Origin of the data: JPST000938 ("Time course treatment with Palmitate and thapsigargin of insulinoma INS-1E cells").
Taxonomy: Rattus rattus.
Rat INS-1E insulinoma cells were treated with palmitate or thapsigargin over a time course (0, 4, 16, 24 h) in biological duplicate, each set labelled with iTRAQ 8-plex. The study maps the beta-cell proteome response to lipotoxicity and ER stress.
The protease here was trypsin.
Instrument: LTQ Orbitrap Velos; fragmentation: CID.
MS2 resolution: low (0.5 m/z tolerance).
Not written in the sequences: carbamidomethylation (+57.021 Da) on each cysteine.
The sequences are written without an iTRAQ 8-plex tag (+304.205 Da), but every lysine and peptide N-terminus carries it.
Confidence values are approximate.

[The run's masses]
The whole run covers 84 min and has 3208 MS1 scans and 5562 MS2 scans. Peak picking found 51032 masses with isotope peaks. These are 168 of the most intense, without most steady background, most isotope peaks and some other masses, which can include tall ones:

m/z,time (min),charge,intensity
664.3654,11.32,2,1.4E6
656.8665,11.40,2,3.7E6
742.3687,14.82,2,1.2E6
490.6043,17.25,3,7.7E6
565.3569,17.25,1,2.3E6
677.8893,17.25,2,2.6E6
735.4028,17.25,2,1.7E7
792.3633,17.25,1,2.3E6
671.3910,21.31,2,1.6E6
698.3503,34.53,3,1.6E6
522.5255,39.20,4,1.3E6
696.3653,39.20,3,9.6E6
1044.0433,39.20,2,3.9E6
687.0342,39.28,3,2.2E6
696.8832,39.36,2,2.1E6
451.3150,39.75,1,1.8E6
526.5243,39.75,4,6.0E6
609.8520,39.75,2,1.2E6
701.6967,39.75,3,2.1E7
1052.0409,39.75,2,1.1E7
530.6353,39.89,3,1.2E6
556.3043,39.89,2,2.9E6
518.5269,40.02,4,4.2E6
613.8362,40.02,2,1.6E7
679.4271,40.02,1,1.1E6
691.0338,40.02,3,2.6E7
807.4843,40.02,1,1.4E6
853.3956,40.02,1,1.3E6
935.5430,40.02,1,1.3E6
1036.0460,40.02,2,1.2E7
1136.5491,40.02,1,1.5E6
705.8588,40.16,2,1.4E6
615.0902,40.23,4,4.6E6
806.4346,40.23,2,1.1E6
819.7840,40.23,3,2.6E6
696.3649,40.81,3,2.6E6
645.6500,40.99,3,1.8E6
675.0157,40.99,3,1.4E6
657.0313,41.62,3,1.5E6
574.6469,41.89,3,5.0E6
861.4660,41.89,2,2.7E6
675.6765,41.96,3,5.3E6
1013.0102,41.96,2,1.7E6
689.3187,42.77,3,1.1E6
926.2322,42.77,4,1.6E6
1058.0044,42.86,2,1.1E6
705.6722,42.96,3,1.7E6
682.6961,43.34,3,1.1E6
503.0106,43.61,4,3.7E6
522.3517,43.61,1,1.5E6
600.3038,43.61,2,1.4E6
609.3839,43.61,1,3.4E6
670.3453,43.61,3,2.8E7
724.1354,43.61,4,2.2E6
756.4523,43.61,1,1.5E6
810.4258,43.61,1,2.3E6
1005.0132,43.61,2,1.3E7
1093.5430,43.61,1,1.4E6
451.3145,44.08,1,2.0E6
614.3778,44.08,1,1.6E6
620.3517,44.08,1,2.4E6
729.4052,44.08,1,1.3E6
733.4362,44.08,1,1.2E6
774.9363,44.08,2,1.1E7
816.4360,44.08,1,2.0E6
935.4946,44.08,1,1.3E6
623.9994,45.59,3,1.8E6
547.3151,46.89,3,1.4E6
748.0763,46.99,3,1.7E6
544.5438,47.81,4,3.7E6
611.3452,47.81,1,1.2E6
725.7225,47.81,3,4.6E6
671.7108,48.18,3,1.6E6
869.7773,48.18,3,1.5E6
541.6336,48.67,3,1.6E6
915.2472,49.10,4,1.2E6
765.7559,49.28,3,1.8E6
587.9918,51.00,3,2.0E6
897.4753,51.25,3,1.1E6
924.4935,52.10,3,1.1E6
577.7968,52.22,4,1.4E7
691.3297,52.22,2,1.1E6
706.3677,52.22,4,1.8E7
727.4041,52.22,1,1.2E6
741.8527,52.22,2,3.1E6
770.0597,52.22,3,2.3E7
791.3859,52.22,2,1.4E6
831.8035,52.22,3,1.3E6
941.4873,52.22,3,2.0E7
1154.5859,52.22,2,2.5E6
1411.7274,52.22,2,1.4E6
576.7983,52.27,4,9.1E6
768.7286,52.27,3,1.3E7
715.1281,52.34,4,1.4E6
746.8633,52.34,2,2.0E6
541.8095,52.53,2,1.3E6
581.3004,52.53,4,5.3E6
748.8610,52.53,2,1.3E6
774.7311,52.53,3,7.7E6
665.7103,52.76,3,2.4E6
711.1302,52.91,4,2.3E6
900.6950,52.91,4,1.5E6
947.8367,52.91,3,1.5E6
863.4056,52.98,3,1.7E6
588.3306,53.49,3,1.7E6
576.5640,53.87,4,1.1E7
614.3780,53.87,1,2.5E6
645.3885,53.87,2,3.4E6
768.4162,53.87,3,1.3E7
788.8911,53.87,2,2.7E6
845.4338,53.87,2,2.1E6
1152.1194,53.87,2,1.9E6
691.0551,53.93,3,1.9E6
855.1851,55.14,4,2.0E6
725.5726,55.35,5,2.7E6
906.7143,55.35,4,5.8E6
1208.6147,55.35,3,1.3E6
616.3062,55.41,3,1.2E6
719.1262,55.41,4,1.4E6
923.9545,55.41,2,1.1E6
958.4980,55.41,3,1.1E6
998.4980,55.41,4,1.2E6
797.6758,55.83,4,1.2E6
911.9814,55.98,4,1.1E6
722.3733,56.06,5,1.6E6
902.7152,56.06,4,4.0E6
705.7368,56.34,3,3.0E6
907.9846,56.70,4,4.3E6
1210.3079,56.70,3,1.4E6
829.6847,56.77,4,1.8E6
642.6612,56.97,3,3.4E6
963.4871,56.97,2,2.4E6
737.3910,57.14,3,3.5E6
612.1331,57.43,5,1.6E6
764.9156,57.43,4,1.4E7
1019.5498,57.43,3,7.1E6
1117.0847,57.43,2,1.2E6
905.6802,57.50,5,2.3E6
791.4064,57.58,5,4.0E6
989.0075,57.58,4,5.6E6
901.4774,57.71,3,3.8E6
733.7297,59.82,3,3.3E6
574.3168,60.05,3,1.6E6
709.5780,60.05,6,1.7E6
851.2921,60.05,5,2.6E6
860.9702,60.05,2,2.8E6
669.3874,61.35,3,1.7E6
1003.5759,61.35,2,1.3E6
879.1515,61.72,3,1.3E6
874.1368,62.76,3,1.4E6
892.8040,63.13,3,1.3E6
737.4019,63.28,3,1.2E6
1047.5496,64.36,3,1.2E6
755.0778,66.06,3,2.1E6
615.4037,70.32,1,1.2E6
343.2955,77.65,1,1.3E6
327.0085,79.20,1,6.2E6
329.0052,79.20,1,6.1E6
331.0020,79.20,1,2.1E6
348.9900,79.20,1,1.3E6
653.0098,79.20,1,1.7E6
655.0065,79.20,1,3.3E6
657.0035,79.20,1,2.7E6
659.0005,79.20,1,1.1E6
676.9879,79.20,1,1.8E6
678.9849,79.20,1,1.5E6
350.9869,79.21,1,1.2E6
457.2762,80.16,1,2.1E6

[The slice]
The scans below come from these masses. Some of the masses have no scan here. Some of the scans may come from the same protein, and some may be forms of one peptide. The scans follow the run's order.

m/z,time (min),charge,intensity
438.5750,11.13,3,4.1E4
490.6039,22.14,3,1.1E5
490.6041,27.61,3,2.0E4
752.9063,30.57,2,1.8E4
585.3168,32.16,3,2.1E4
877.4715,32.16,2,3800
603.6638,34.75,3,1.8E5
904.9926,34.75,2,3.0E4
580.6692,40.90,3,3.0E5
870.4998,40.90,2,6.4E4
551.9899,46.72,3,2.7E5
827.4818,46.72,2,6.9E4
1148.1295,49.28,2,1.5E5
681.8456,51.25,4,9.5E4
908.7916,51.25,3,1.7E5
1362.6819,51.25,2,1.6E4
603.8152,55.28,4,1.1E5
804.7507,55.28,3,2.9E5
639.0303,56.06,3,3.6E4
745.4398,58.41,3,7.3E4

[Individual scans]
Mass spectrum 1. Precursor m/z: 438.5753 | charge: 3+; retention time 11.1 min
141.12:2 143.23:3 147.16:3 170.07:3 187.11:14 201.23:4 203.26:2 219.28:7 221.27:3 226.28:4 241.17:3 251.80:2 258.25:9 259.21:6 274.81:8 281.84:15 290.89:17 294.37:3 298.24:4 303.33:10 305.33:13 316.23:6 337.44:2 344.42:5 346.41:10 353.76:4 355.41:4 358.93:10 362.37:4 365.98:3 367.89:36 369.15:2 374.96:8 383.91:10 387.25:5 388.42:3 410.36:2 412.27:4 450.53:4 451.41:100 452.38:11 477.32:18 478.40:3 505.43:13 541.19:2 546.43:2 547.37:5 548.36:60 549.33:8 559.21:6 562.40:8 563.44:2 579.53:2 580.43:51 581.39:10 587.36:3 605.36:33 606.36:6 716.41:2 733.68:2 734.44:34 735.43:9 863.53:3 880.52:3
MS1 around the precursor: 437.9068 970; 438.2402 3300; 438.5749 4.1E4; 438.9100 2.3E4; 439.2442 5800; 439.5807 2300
Matches:
- GDAGEEK, probability 99%
From: Secretogranin-1 (Chgb, O35314, Rattus norvegicus)
Peaks accounted for: {"y2++": 290.89, "b4++": 303.33, "b5-H2O++": 358.93, "b1": 362.37, "b5++": 367.89, "y4-H2O++": 374.96, "y4++": 383.91, "y1": 451.41, "y1 isotope": 452.38, "b2": 477.32, "b2 isotope": 478.40, "b3": 548.36, "b3 isotope": 549.33, "y2-H2O": 562.40, "y2": 580.43, "y2 isotope": 581.39, "b4-H2O": 587.36, "b4": 605.36, "b4 isotope": 606.36, "b5-H2O": 716.41, "b5": 734.44, "b5 isotope": 735.43, "b6": 863.53}

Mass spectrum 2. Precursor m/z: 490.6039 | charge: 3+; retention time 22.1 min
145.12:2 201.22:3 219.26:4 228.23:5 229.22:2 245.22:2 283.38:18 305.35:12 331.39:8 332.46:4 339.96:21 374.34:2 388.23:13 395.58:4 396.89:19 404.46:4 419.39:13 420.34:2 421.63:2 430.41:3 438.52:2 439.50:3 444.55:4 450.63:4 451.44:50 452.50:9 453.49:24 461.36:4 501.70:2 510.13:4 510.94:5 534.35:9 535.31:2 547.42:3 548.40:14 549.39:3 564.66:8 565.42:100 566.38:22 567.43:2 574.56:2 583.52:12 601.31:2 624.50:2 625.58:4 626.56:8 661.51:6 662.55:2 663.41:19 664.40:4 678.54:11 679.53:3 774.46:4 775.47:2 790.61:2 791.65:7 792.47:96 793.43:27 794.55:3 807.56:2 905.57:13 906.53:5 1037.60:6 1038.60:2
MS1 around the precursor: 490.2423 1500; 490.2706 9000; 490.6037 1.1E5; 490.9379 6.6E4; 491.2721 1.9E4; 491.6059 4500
Matches:
- NDEELNK, probability 85%
- anything else, probability 15%
From: Histone H2A type 1-C (P0C169, Rattus norvegicus) (or a close relative)
Peaks accounted for: {"y2++": 283.38, "y3++": 339.96, "b4++": 396.89, "y4++": 404.46, "b1": 419.39, "b1 isotope": 420.34, "y1": 451.44, "y1 isotope": 452.50, "b5++": 453.49, "b2": 534.35, "b2 isotope": 535.31, "y2-H2O": 547.42, "y2-NH3": 548.40, "y2-NH3 isotope": 549.39, "y2": 565.42, "y2 isotope": 566.38, "y3-NH3": 661.51, "y3-NH3 isotope": 662.55, "b3": 663.41, "b3 isotope": 664.40, "y3": 678.54, "y3 isotope": 679.53, "b4-H2O": 774.46, "b4": 792.47, "b4 isotope": 793.43, "y4": 807.56, "b5": 905.57, "b5 isotope": 906.53}

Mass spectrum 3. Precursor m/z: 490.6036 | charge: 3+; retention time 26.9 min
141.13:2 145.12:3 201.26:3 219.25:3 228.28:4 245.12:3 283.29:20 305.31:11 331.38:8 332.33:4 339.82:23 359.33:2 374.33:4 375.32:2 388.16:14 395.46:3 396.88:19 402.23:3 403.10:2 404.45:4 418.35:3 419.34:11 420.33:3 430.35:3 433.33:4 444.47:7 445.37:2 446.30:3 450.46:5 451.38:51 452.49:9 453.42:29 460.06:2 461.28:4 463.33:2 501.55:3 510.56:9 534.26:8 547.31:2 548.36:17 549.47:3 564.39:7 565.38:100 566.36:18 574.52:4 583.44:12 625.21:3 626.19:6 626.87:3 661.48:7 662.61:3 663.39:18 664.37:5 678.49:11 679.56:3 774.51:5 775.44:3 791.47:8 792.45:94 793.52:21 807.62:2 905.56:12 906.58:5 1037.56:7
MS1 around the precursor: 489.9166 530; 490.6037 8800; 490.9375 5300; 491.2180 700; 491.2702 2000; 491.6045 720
The same precursor as scan 2, but 5 min later. Recurring here: scan 2's b5++, y1, y2, y2++, y3, y3++, y4 and y4++.
Matches:
- NDEELNK, probability 90%
From: Histone H2A type 1-C (P0C169, Rattus norvegicus) (or a close relative)
Peaks accounted for: {"y2++": 283.29, "y3++": 339.82, "b4++": 396.88, "y4++": 404.45, "b1": 419.34, "b1 isotope": 420.33, "y1-H2O": 433.33, "y1": 451.38, "y1 isotope": 452.49, "b5++": 453.42, "b6++": 510.56, "b2": 534.26, "y2-NH3": 548.36, "y2-NH3 isotope": 549.47, "y2": 565.38, "y2 isotope": 566.36, "y3-NH3": 661.48, "y3-NH3 isotope": 662.61, "b3": 663.39, "b3 isotope": 664.37, "y3": 678.49, "y3 isotope": 679.56, "b4": 792.45, "b4 isotope": 793.52, "y4": 807.62, "b5": 905.56, "b5 isotope": 906.58}

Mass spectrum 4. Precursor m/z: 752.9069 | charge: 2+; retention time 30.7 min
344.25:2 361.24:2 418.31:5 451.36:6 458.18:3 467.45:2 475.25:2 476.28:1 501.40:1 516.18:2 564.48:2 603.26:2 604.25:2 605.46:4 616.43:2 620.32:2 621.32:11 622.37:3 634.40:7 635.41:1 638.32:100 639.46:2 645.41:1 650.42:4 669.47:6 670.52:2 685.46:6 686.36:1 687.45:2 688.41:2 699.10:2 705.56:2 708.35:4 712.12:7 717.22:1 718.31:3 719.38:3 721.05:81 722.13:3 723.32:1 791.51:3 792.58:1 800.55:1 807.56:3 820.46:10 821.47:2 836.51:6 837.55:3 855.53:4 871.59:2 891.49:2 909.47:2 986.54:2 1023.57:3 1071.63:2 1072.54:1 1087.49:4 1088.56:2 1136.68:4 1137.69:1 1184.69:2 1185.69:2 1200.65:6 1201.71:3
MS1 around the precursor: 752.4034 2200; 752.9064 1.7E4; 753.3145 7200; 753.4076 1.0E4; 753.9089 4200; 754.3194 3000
Matches:
- LTDADAM[Dioxidation]K, probability 40%
- anything else, probability 60%
From: ATP synthase F(1) complex subunit alpha, mitochondrial (Atp5f1a, P15999, Rattus norvegicus), if the peptide is right
Peaks accounted for: {"b1": 418.31, "y1": 451.36, "b3": 634.40, "b3 isotope": 635.41, "y3": 685.46, "y3 isotope": 686.36, "b4": 705.56, "b5": 820.46, "b5 isotope": 821.47, "y5": 871.59, "y7": 1087.49, "y7 isotope": 1088.56}

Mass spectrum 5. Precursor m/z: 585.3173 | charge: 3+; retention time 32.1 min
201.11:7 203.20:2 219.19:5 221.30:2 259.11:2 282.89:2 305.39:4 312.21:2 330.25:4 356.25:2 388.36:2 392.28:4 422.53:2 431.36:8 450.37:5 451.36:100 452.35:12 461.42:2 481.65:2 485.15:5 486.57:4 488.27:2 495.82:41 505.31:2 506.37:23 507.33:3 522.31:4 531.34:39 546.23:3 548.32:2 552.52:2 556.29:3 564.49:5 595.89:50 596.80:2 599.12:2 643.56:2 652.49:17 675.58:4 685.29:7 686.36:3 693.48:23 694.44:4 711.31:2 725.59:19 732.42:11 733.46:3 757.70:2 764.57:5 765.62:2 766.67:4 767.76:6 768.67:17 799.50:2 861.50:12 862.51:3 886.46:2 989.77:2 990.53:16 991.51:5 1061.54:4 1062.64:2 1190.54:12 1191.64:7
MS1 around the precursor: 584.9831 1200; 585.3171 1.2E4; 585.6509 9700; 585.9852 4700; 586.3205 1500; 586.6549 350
Matches:
- SNPEEEAELK, probability 99%
From: BAG family molecular chaperone regulator 1 (Bag1, B0K019, Rattus norvegicus)
Peaks accounted for: {"y2++": 282.89, "b1": 392.28, "b5++": 431.36, "y1": 451.36, "y1 isotope": 452.35, "b2-H2O": 488.27, "b6++": 495.82, "b2": 506.37, "b2 isotope": 507.33, "b7-H2O++": 522.31, "b7++": 531.34, "y2": 564.49, "b8++": 595.89, "b9++": 652.49, "y3-H2O": 675.58, "y3": 693.48, "y3 isotope": 694.44, "b4": 732.42, "b4 isotope": 733.46, "y4": 764.57, "y4 isotope": 765.62, "b5": 861.50, "b5 isotope": 862.51, "b6": 990.53, "b6 isotope": 991.51, "b7": 1061.54, "b7 isotope": 1062.64, "b8": 1190.54, "b8 isotope": 1191.64}

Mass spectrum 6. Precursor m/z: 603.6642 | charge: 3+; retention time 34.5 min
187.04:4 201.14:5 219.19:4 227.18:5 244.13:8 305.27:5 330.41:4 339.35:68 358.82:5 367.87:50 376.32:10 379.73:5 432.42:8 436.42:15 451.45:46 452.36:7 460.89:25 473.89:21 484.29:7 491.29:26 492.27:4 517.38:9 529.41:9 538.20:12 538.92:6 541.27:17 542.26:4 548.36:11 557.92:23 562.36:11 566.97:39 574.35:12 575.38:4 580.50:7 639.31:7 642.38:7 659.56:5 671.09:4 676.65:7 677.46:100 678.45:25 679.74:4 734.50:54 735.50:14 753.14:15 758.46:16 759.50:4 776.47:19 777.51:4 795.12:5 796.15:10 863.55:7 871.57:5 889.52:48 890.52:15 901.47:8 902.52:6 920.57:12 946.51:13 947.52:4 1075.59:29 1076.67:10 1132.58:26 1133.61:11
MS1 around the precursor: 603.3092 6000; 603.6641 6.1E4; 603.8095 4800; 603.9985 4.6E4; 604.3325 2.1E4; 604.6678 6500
Matches:
- ADTPSLGEGPEK, probability 99%
From: Syntaxin-binding protein 2 (Stxbp2, Q62753, Rattus norvegicus)
Peaks accounted for: {"y3++": 339.35, "y4++": 367.87, "b1": 376.32, "y5++": 432.42, "b6-H2O++": 436.42, "y1": 451.45, "y1 isotope": 452.36, "y6++": 460.89, "b7++": 473.89, "b2": 491.29, "b2 isotope": 492.27, "y7++": 517.38, "b8-H2O++": 529.41, "b8++": 538.20, "b9-H2O++": 557.92, "y2-H2O": 562.36, "b9++": 566.97, "b3-H2O": 574.35, "b3-H2O isotope": 575.38, "y2": 580.50, "y3": 677.46, "y3 isotope": 678.45, "y4": 734.50, "y4 isotope": 735.50, "b5-H2O": 758.46, "b5-H2O isotope": 759.50, "b5": 776.47, "b5 isotope": 777.51, "y5": 863.55, "b6-H2O": 871.57, "b6": 889.52, "b6 isotope": 890.52, "y6": 920.57, "b7": 946.51, "b7 isotope": 947.52, "b8": 1075.59, "b8 isotope": 1076.67, "b9": 1132.58, "b9 isotope": 1133.61}

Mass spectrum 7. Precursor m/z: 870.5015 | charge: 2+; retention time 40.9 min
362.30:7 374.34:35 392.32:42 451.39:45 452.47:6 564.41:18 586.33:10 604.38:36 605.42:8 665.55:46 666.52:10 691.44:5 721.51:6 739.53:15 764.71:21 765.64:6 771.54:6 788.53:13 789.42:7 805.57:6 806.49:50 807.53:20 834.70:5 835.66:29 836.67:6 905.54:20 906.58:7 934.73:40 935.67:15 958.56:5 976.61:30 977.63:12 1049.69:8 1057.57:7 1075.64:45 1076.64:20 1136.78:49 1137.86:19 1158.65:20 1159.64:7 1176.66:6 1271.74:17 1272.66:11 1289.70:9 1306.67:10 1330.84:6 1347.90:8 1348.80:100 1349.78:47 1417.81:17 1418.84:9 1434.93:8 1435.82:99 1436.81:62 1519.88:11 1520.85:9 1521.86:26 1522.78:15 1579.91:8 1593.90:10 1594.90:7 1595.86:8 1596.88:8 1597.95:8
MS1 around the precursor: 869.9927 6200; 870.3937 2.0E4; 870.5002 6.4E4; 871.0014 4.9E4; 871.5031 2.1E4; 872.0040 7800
Matches:
- SPDSDVAVTLK, probability 99%
From: Eukaryotic translation initiation factor 5B (Eif5b, B2GUV7, Rattus norvegicus)
Peaks accounted for: {"b1": 392.32, "y1": 451.39, "y1 isotope": 452.47, "y2": 564.41, "b3-H2O": 586.33, "b3": 604.38, "b3 isotope": 605.42, "y3": 665.55, "y3 isotope": 666.52, "b4": 691.44, "y4": 764.71, "y4 isotope": 765.64, "b5-H2O": 788.53, "b5-H2O isotope": 789.42, "b5": 806.49, "b5 isotope": 807.53, "y5": 835.66, "y5 isotope": 836.67, "b6": 905.54, "b6 isotope": 906.58, "y6": 934.73, "y6 isotope": 935.67, "b7-H2O": 958.56, "b7": 976.61, "b7 isotope": 977.63, "y7": 1049.69, "b8-H2O": 1057.57, "b8": 1075.64, "b8 isotope": 1076.64, "y8": 1136.78, "y8 isotope": 1137.86, "b9-H2O": 1158.65, "b9-H2O isotope": 1159.64, "b9": 1176.66, "b10-H2O": 1271.74, "b10-H2O isotope": 1272.66, "b10": 1289.70, "y10-H2O": 1330.84, "y10": 1348.80, "y10 isotope": 1349.78}

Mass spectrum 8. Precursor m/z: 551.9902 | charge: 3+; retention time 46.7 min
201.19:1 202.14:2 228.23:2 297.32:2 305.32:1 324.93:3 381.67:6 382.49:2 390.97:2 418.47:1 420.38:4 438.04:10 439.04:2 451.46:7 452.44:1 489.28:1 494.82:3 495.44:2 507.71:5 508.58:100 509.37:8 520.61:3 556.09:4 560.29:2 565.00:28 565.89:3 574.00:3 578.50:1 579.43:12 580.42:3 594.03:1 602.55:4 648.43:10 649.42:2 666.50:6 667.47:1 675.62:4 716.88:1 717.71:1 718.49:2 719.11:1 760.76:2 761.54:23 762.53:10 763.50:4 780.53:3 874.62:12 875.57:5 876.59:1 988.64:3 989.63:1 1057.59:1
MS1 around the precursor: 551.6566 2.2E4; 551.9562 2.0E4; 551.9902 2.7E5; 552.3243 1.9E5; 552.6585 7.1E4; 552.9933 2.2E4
Matches:
- DIDILNSAGK, probability 99%
From: SWI/SNF related, matrix associated, actin dependent regulator of chromatin, subfamily a, member 5 (Smarca5, A0A8I5ZQQ5, Rattus norvegicus)
Peaks accounted for: {"y5++": 390.97, "b1": 420.38, "b5++": 438.04, "y1": 451.46, "y1 isotope": 452.44, "y2": 508.58, "b8-H2O++": 565.00, "b8++": 574.00, "y3": 579.43, "y3 isotope": 580.42, "b9++": 602.55, "b3": 648.43, "y4": 666.50, "y4 isotope": 667.47, "b4": 761.54, "b4 isotope": 762.53, "y5": 780.53, "b5": 874.62, "b6": 988.64, "b6 isotope": 989.63}

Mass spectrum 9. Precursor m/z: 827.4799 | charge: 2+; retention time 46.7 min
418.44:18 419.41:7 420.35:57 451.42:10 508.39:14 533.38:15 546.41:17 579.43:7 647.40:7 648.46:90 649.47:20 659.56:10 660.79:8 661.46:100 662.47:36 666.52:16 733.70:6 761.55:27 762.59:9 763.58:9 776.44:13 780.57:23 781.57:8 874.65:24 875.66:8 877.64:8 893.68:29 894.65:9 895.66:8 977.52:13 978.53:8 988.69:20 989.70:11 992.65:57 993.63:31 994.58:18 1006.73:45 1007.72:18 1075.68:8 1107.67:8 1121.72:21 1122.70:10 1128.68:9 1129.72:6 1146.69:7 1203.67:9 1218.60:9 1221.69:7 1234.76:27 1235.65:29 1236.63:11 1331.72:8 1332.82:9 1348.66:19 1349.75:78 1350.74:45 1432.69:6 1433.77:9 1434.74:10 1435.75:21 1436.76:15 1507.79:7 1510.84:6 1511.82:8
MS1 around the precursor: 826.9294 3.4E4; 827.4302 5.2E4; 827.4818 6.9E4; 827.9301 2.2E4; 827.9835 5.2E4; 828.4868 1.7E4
Same neutral mass as scan 8, at another charge and at about the same time. The peaks in common include that scan's b4, b5, b6, y1, y2, y3, y4 and y5.
Matches:
- DIDILNSAGK, probability 99%
From: SWI/SNF related, matrix associated, actin dependent regulator of chromatin, subfamily a, member 5 (Smarca5, A0A8I5ZQQ5, Rattus norvegicus)
Peaks accounted for: {"b1": 420.35, "y1": 451.42, "y2": 508.39, "b2": 533.38, "y3": 579.43, "b3": 648.46, "y4": 666.52, "b4": 761.55, "y5": 780.57, "y5 isotope": 781.57, "b5": 874.65, "y6": 893.68, "y6 isotope": 894.65, "b6": 988.69, "y7": 1006.73, "y7 isotope": 1007.72, "b7": 1075.68, "y8": 1121.72, "y8 isotope": 1122.70, "b8-H2O": 1128.68, "b8": 1146.69, "b9": 1203.67, "y9": 1234.76}

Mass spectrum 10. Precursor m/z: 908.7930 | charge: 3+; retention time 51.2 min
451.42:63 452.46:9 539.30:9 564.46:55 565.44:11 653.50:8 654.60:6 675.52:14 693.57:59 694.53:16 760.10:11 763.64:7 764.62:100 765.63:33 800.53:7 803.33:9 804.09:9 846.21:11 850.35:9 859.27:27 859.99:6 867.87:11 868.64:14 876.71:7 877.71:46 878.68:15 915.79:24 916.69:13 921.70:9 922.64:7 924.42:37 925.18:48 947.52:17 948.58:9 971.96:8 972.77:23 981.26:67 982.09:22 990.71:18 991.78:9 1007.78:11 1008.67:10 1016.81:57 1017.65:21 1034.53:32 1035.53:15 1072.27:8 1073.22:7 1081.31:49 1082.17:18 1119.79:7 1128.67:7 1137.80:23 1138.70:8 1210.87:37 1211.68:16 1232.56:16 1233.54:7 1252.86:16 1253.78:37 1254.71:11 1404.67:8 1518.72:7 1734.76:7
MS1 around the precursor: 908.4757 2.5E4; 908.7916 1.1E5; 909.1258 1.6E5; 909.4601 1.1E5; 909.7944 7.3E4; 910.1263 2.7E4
Matches:
- SFNM[Oxidation]M[Oxidation]SPTGDNSELLAEIK, probability 99%
From: Espin (Espn, Q63618, Rattus norvegicus)
Peaks accounted for: {"y1": 451.42, "y1 isotope": 452.46, "b2": 539.30, "y2": 564.46, "y2 isotope": 565.44, "b3": 653.50, "y3-H2O": 675.52, "y3": 693.57, "y3 isotope": 694.53, "b11++": 760.10, "y4": 764.62, "y4 isotope": 765.63, "b4": 800.53, "b12++": 803.33, "y13++": 846.21, "b13++": 867.87, "y5": 877.71, "y5 isotope": 878.68, "b14-H2O++": 915.79, "b14++": 924.42, "b5": 947.52, "b5 isotope": 948.58, "b15-H2O++": 971.96, "y6-H2O": 972.77, "b15++": 981.26, "y6": 990.71, "y6 isotope": 991.78, "b16-H2O++": 1007.78, "b16++": 1016.81, "b6": 1034.53, "b6 isotope": 1035.53, "b17-H2O++": 1072.27, "b17++": 1081.31, "y7": 1119.79, "b18-H2O++": 1128.67, "b18++": 1137.80, "b8": 1232.56, "b8 isotope": 1233.54, "b10": 1404.67, "b11": 1518.72, "b13": 1734.76}

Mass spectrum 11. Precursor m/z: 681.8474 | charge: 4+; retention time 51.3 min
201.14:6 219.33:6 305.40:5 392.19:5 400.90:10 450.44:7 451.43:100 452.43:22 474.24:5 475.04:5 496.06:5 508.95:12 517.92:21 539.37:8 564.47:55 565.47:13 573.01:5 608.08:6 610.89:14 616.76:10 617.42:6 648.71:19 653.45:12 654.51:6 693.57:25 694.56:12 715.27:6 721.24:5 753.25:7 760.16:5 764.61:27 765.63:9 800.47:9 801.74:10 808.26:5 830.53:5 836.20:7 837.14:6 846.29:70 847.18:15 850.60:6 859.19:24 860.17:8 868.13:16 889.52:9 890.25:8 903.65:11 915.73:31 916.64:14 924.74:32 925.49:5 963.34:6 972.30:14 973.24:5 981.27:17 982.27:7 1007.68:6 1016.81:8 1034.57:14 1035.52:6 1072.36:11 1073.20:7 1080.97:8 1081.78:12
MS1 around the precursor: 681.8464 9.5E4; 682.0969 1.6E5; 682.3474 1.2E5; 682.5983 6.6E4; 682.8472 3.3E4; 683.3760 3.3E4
Same neutral mass as scan 10, at another charge and at about the same time. The peaks in common include scan 10's b14++, b15++, b16++, y1, y2, y3, y4 and y13++.
Matches:
- SFNM[Oxidation]M[Oxidation]SPTGDNSELLAEIK, probability 99%
From: Espin (Espn, Q63618, Rattus norvegicus)
Peaks accounted for: {"b1": 392.19, "b4++": 400.90, "y1": 451.43, "y1 isotope": 452.43, "y6++": 496.06, "b6++": 517.92, "b2": 539.37, "y2": 564.47, "y2 isotope": 565.47, "b3": 653.45, "b3 isotope": 654.51, "y3": 693.57, "y3 isotope": 694.56, "b11++": 760.16, "y4": 764.61, "y4 isotope": 765.63, "b4": 800.47, "y13++": 846.29, "b13-H2O++": 859.19, "b13++": 868.13, "y14++": 889.52, "b14-H2O++": 915.73, "b14++": 924.74, "b15-H2O++": 972.30, "b15++": 981.27, "b16-H2O++": 1007.68, "b16++": 1016.81, "b6": 1034.57, "b6 isotope": 1035.52, "b17-H2O++": 1072.36}

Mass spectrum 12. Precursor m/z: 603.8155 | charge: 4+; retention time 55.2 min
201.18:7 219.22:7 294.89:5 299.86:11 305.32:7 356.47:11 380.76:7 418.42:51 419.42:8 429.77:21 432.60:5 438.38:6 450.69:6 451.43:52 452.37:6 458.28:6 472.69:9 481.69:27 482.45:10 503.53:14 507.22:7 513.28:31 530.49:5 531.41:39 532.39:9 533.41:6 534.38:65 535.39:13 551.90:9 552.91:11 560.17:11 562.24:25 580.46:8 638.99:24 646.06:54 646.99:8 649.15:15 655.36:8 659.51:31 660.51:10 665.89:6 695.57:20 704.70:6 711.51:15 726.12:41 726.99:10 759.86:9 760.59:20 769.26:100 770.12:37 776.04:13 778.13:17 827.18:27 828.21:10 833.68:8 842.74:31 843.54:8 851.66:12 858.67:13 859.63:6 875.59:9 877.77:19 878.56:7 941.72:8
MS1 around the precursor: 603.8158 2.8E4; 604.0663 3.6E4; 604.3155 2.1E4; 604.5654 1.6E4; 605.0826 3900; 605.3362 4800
Matches:
- IIGATDSCGDLM[Oxidation]FLM[Oxidation]K, probability 99%
From: Cbx5 protein (Cbx5, B2RYU7, Rattus norvegicus)
Peaks accounted for: {"y2++": 299.86, "y3++": 356.47, "b1": 418.42, "b1 isotope": 419.42, "y1": 451.43, "y1 isotope": 452.37, "y5++ or a2": 503.53, "b2": 531.41, "b2 isotope": 532.39, "b8-H2O++": 552.91, "y2-H2O": 580.46, "b10-H2O++": 638.99, "y8++": 646.06, "b4": 659.51, "b4 isotope": 660.51, "b11-H2O++": 695.57, "y3": 711.51, "y9++": 726.12, "b5": 760.59, "y10++ or b12-H2O++": 769.26, "b12++": 778.13, "y11++": 827.18, "b13-H2O++": 842.74, "b13++": 851.66, "y4": 858.67, "y4 isotope": 859.63, "b6": 875.59, "y12++": 877.77, "y14++": 941.72}

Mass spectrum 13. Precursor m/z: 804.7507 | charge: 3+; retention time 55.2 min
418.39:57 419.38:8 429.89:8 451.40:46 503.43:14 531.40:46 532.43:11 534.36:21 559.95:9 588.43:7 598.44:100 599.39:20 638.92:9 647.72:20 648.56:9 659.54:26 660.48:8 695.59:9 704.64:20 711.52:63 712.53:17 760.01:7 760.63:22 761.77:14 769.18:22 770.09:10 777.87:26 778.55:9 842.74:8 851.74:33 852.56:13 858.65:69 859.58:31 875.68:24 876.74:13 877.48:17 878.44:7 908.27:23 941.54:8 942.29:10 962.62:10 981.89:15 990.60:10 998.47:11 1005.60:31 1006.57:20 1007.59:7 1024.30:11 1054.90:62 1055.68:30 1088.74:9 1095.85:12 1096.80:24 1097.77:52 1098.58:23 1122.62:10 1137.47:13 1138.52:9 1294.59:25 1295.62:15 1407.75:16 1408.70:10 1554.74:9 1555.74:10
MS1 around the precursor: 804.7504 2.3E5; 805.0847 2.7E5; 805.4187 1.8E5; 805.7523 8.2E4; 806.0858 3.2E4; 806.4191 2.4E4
The same neutral mass as scan 12, in a different charge state and at about the same time. Shared peaks include scan 12's b6, b12++, b13++, y1, y3, y4, y12++ and y14++.
Matches:
- IIGATDSCGDLM[Oxidation]FLM[Oxidation]K, probability 99%
From: Cbx5 protein (Cbx5, B2RYU7, Rattus norvegicus)
Peaks accounted for: {"b1": 418.39, "b1 isotope": 419.38, "y4++": 429.89, "y1": 451.40, "a2 or y5++": 503.43, "b2": 531.40, "b2 isotope": 532.43, "y6++": 559.95, "b3": 588.43, "y2": 598.44, "y2 isotope": 599.39, "b10-H2O++": 638.92, "b4": 659.54, "b4 isotope": 660.48, "b11-H2O++": 695.59, "b11++": 704.64, "y3": 711.52, "y3 isotope": 712.53, "b5 or y10-H2O++": 760.63, "b12-H2O++ or y10++": 769.18, "b12++": 777.87, "b13++": 851.74, "y4": 858.65, "y4 isotope": 859.58, "b6": 875.68, "b6 isotope": 876.74, "y12++": 877.48, "b14++": 908.27, "y14++": 941.54, "b7": 962.62, "b15++": 981.89, "y15++": 998.47, "y5": 1005.60, "y5 isotope": 1006.57, "b8": 1122.62, "b10": 1294.59, "b10 isotope": 1295.62, "b11": 1407.75, "b11 isotope": 1408.70, "b12": 1554.74, "b12 isotope": 1555.74}

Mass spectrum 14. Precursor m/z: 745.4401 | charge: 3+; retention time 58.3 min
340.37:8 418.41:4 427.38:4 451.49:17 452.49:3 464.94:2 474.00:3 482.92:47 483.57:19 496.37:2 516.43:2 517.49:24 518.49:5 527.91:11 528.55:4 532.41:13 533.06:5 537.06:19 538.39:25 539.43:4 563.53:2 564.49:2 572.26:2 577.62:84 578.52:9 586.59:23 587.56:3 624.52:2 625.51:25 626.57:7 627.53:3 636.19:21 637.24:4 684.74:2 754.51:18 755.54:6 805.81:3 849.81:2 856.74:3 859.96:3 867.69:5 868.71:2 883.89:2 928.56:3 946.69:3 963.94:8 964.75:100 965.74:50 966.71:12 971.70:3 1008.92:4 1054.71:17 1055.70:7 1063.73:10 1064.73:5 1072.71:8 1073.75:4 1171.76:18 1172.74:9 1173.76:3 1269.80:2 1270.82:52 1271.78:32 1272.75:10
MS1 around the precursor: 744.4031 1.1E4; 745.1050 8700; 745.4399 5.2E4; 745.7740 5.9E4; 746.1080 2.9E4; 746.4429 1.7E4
Matches:
- LVPELDTVVPLESSK, probability 99%
From: Propionyl-CoA carboxylase beta chain, mitochondrial (Pccb, P07633, Rattus norvegicus)
Peaks accounted for: {"b1": 418.41, "y1": 451.49, "y1 isotope": 452.49, "y6++": 482.92, "b2": 517.49, "b2 isotope": 518.49, "b7-H2O++": 527.91, "y7++": 532.41, "b7++": 537.06, "y2": 538.39, "y2 isotope": 539.43, "b8-H2O++": 577.62, "b8++ or a3": 586.59, "y3": 625.51, "y3 isotope": 626.57, "b9++": 636.19, "b10++": 684.74, "y4": 754.51, "y4 isotope": 755.54, "b5": 856.74, "y5": 867.69, "y5 isotope": 868.71, "y6-H2O": 946.69, "y6": 964.75, "y6 isotope": 965.74, "b6": 971.70, "b7-H2O": 1054.71, "b7-H2O isotope": 1055.70, "y7": 1063.73, "y7 isotope": 1064.73, "b7": 1072.71, "b7 isotope": 1073.75, "b8": 1171.76, "b8 isotope": 1172.74, "b9": 1270.82, "b9 isotope": 1271.78}

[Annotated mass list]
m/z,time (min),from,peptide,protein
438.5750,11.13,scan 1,GDAGEEK,Chgb
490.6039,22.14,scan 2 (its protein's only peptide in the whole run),NDEELNK,Histone H2A type 1-C (P0C169) (or a close relative) (rests on one peptide)
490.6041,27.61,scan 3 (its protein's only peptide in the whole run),NDEELNK,Histone H2A type 1-C (P0C169) (or a close relative) (rests on one peptide)
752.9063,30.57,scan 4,LTDADAM[Dioxidation]K (only a guess),"Atp5f1a, if the peptide is right"
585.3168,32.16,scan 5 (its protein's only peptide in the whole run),SNPEEEAELK,Bag1 (rests on one peptide)
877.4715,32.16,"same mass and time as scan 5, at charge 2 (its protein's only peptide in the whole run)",SNPEEEAELK,Bag1 (rests on one peptide)
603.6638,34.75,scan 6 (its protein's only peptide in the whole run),ADTPSLGEGPEK,Stxbp2 (rests on one peptide)
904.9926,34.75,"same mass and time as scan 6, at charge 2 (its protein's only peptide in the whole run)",ADTPSLGEGPEK,Stxbp2 (rests on one peptide)
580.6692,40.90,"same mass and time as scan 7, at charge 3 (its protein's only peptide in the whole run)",SPDSDVAVTLK,Eif5b (rests on one peptide)
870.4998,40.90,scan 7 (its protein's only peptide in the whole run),SPDSDVAVTLK,Eif5b (rests on one peptide)
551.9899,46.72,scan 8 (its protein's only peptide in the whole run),DIDILNSAGK,Smarca5 (rests on one peptide)
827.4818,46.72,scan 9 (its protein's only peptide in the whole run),DIDILNSAGK,Smarca5 (rests on one peptide)
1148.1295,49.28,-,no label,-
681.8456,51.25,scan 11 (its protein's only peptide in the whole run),SFNM[Oxidation]M[Oxidation]SPTGDNSELLAEIK,Espn (rests on one peptide)
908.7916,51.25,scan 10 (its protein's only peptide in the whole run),SFNM[Oxidation]M[Oxidation]SPTGDNSELLAEIK,Espn (rests on one peptide)
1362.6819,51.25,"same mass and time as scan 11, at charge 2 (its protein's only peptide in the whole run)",SFNM[Oxidation]M[Oxidation]SPTGDNSELLAEIK,Espn (rests on one peptide)
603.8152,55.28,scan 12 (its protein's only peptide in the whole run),IIGATDSCGDLM[Oxidation]FLM[Oxidation]K,Cbx5 (rests on one peptide)
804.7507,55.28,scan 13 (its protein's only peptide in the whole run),IIGATDSCGDLM[Oxidation]FLM[Oxidation]K,Cbx5 (rests on one peptide)
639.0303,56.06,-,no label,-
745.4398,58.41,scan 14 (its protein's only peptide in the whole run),LVPELDTVVPLESSK,Pccb (rests on one peptide)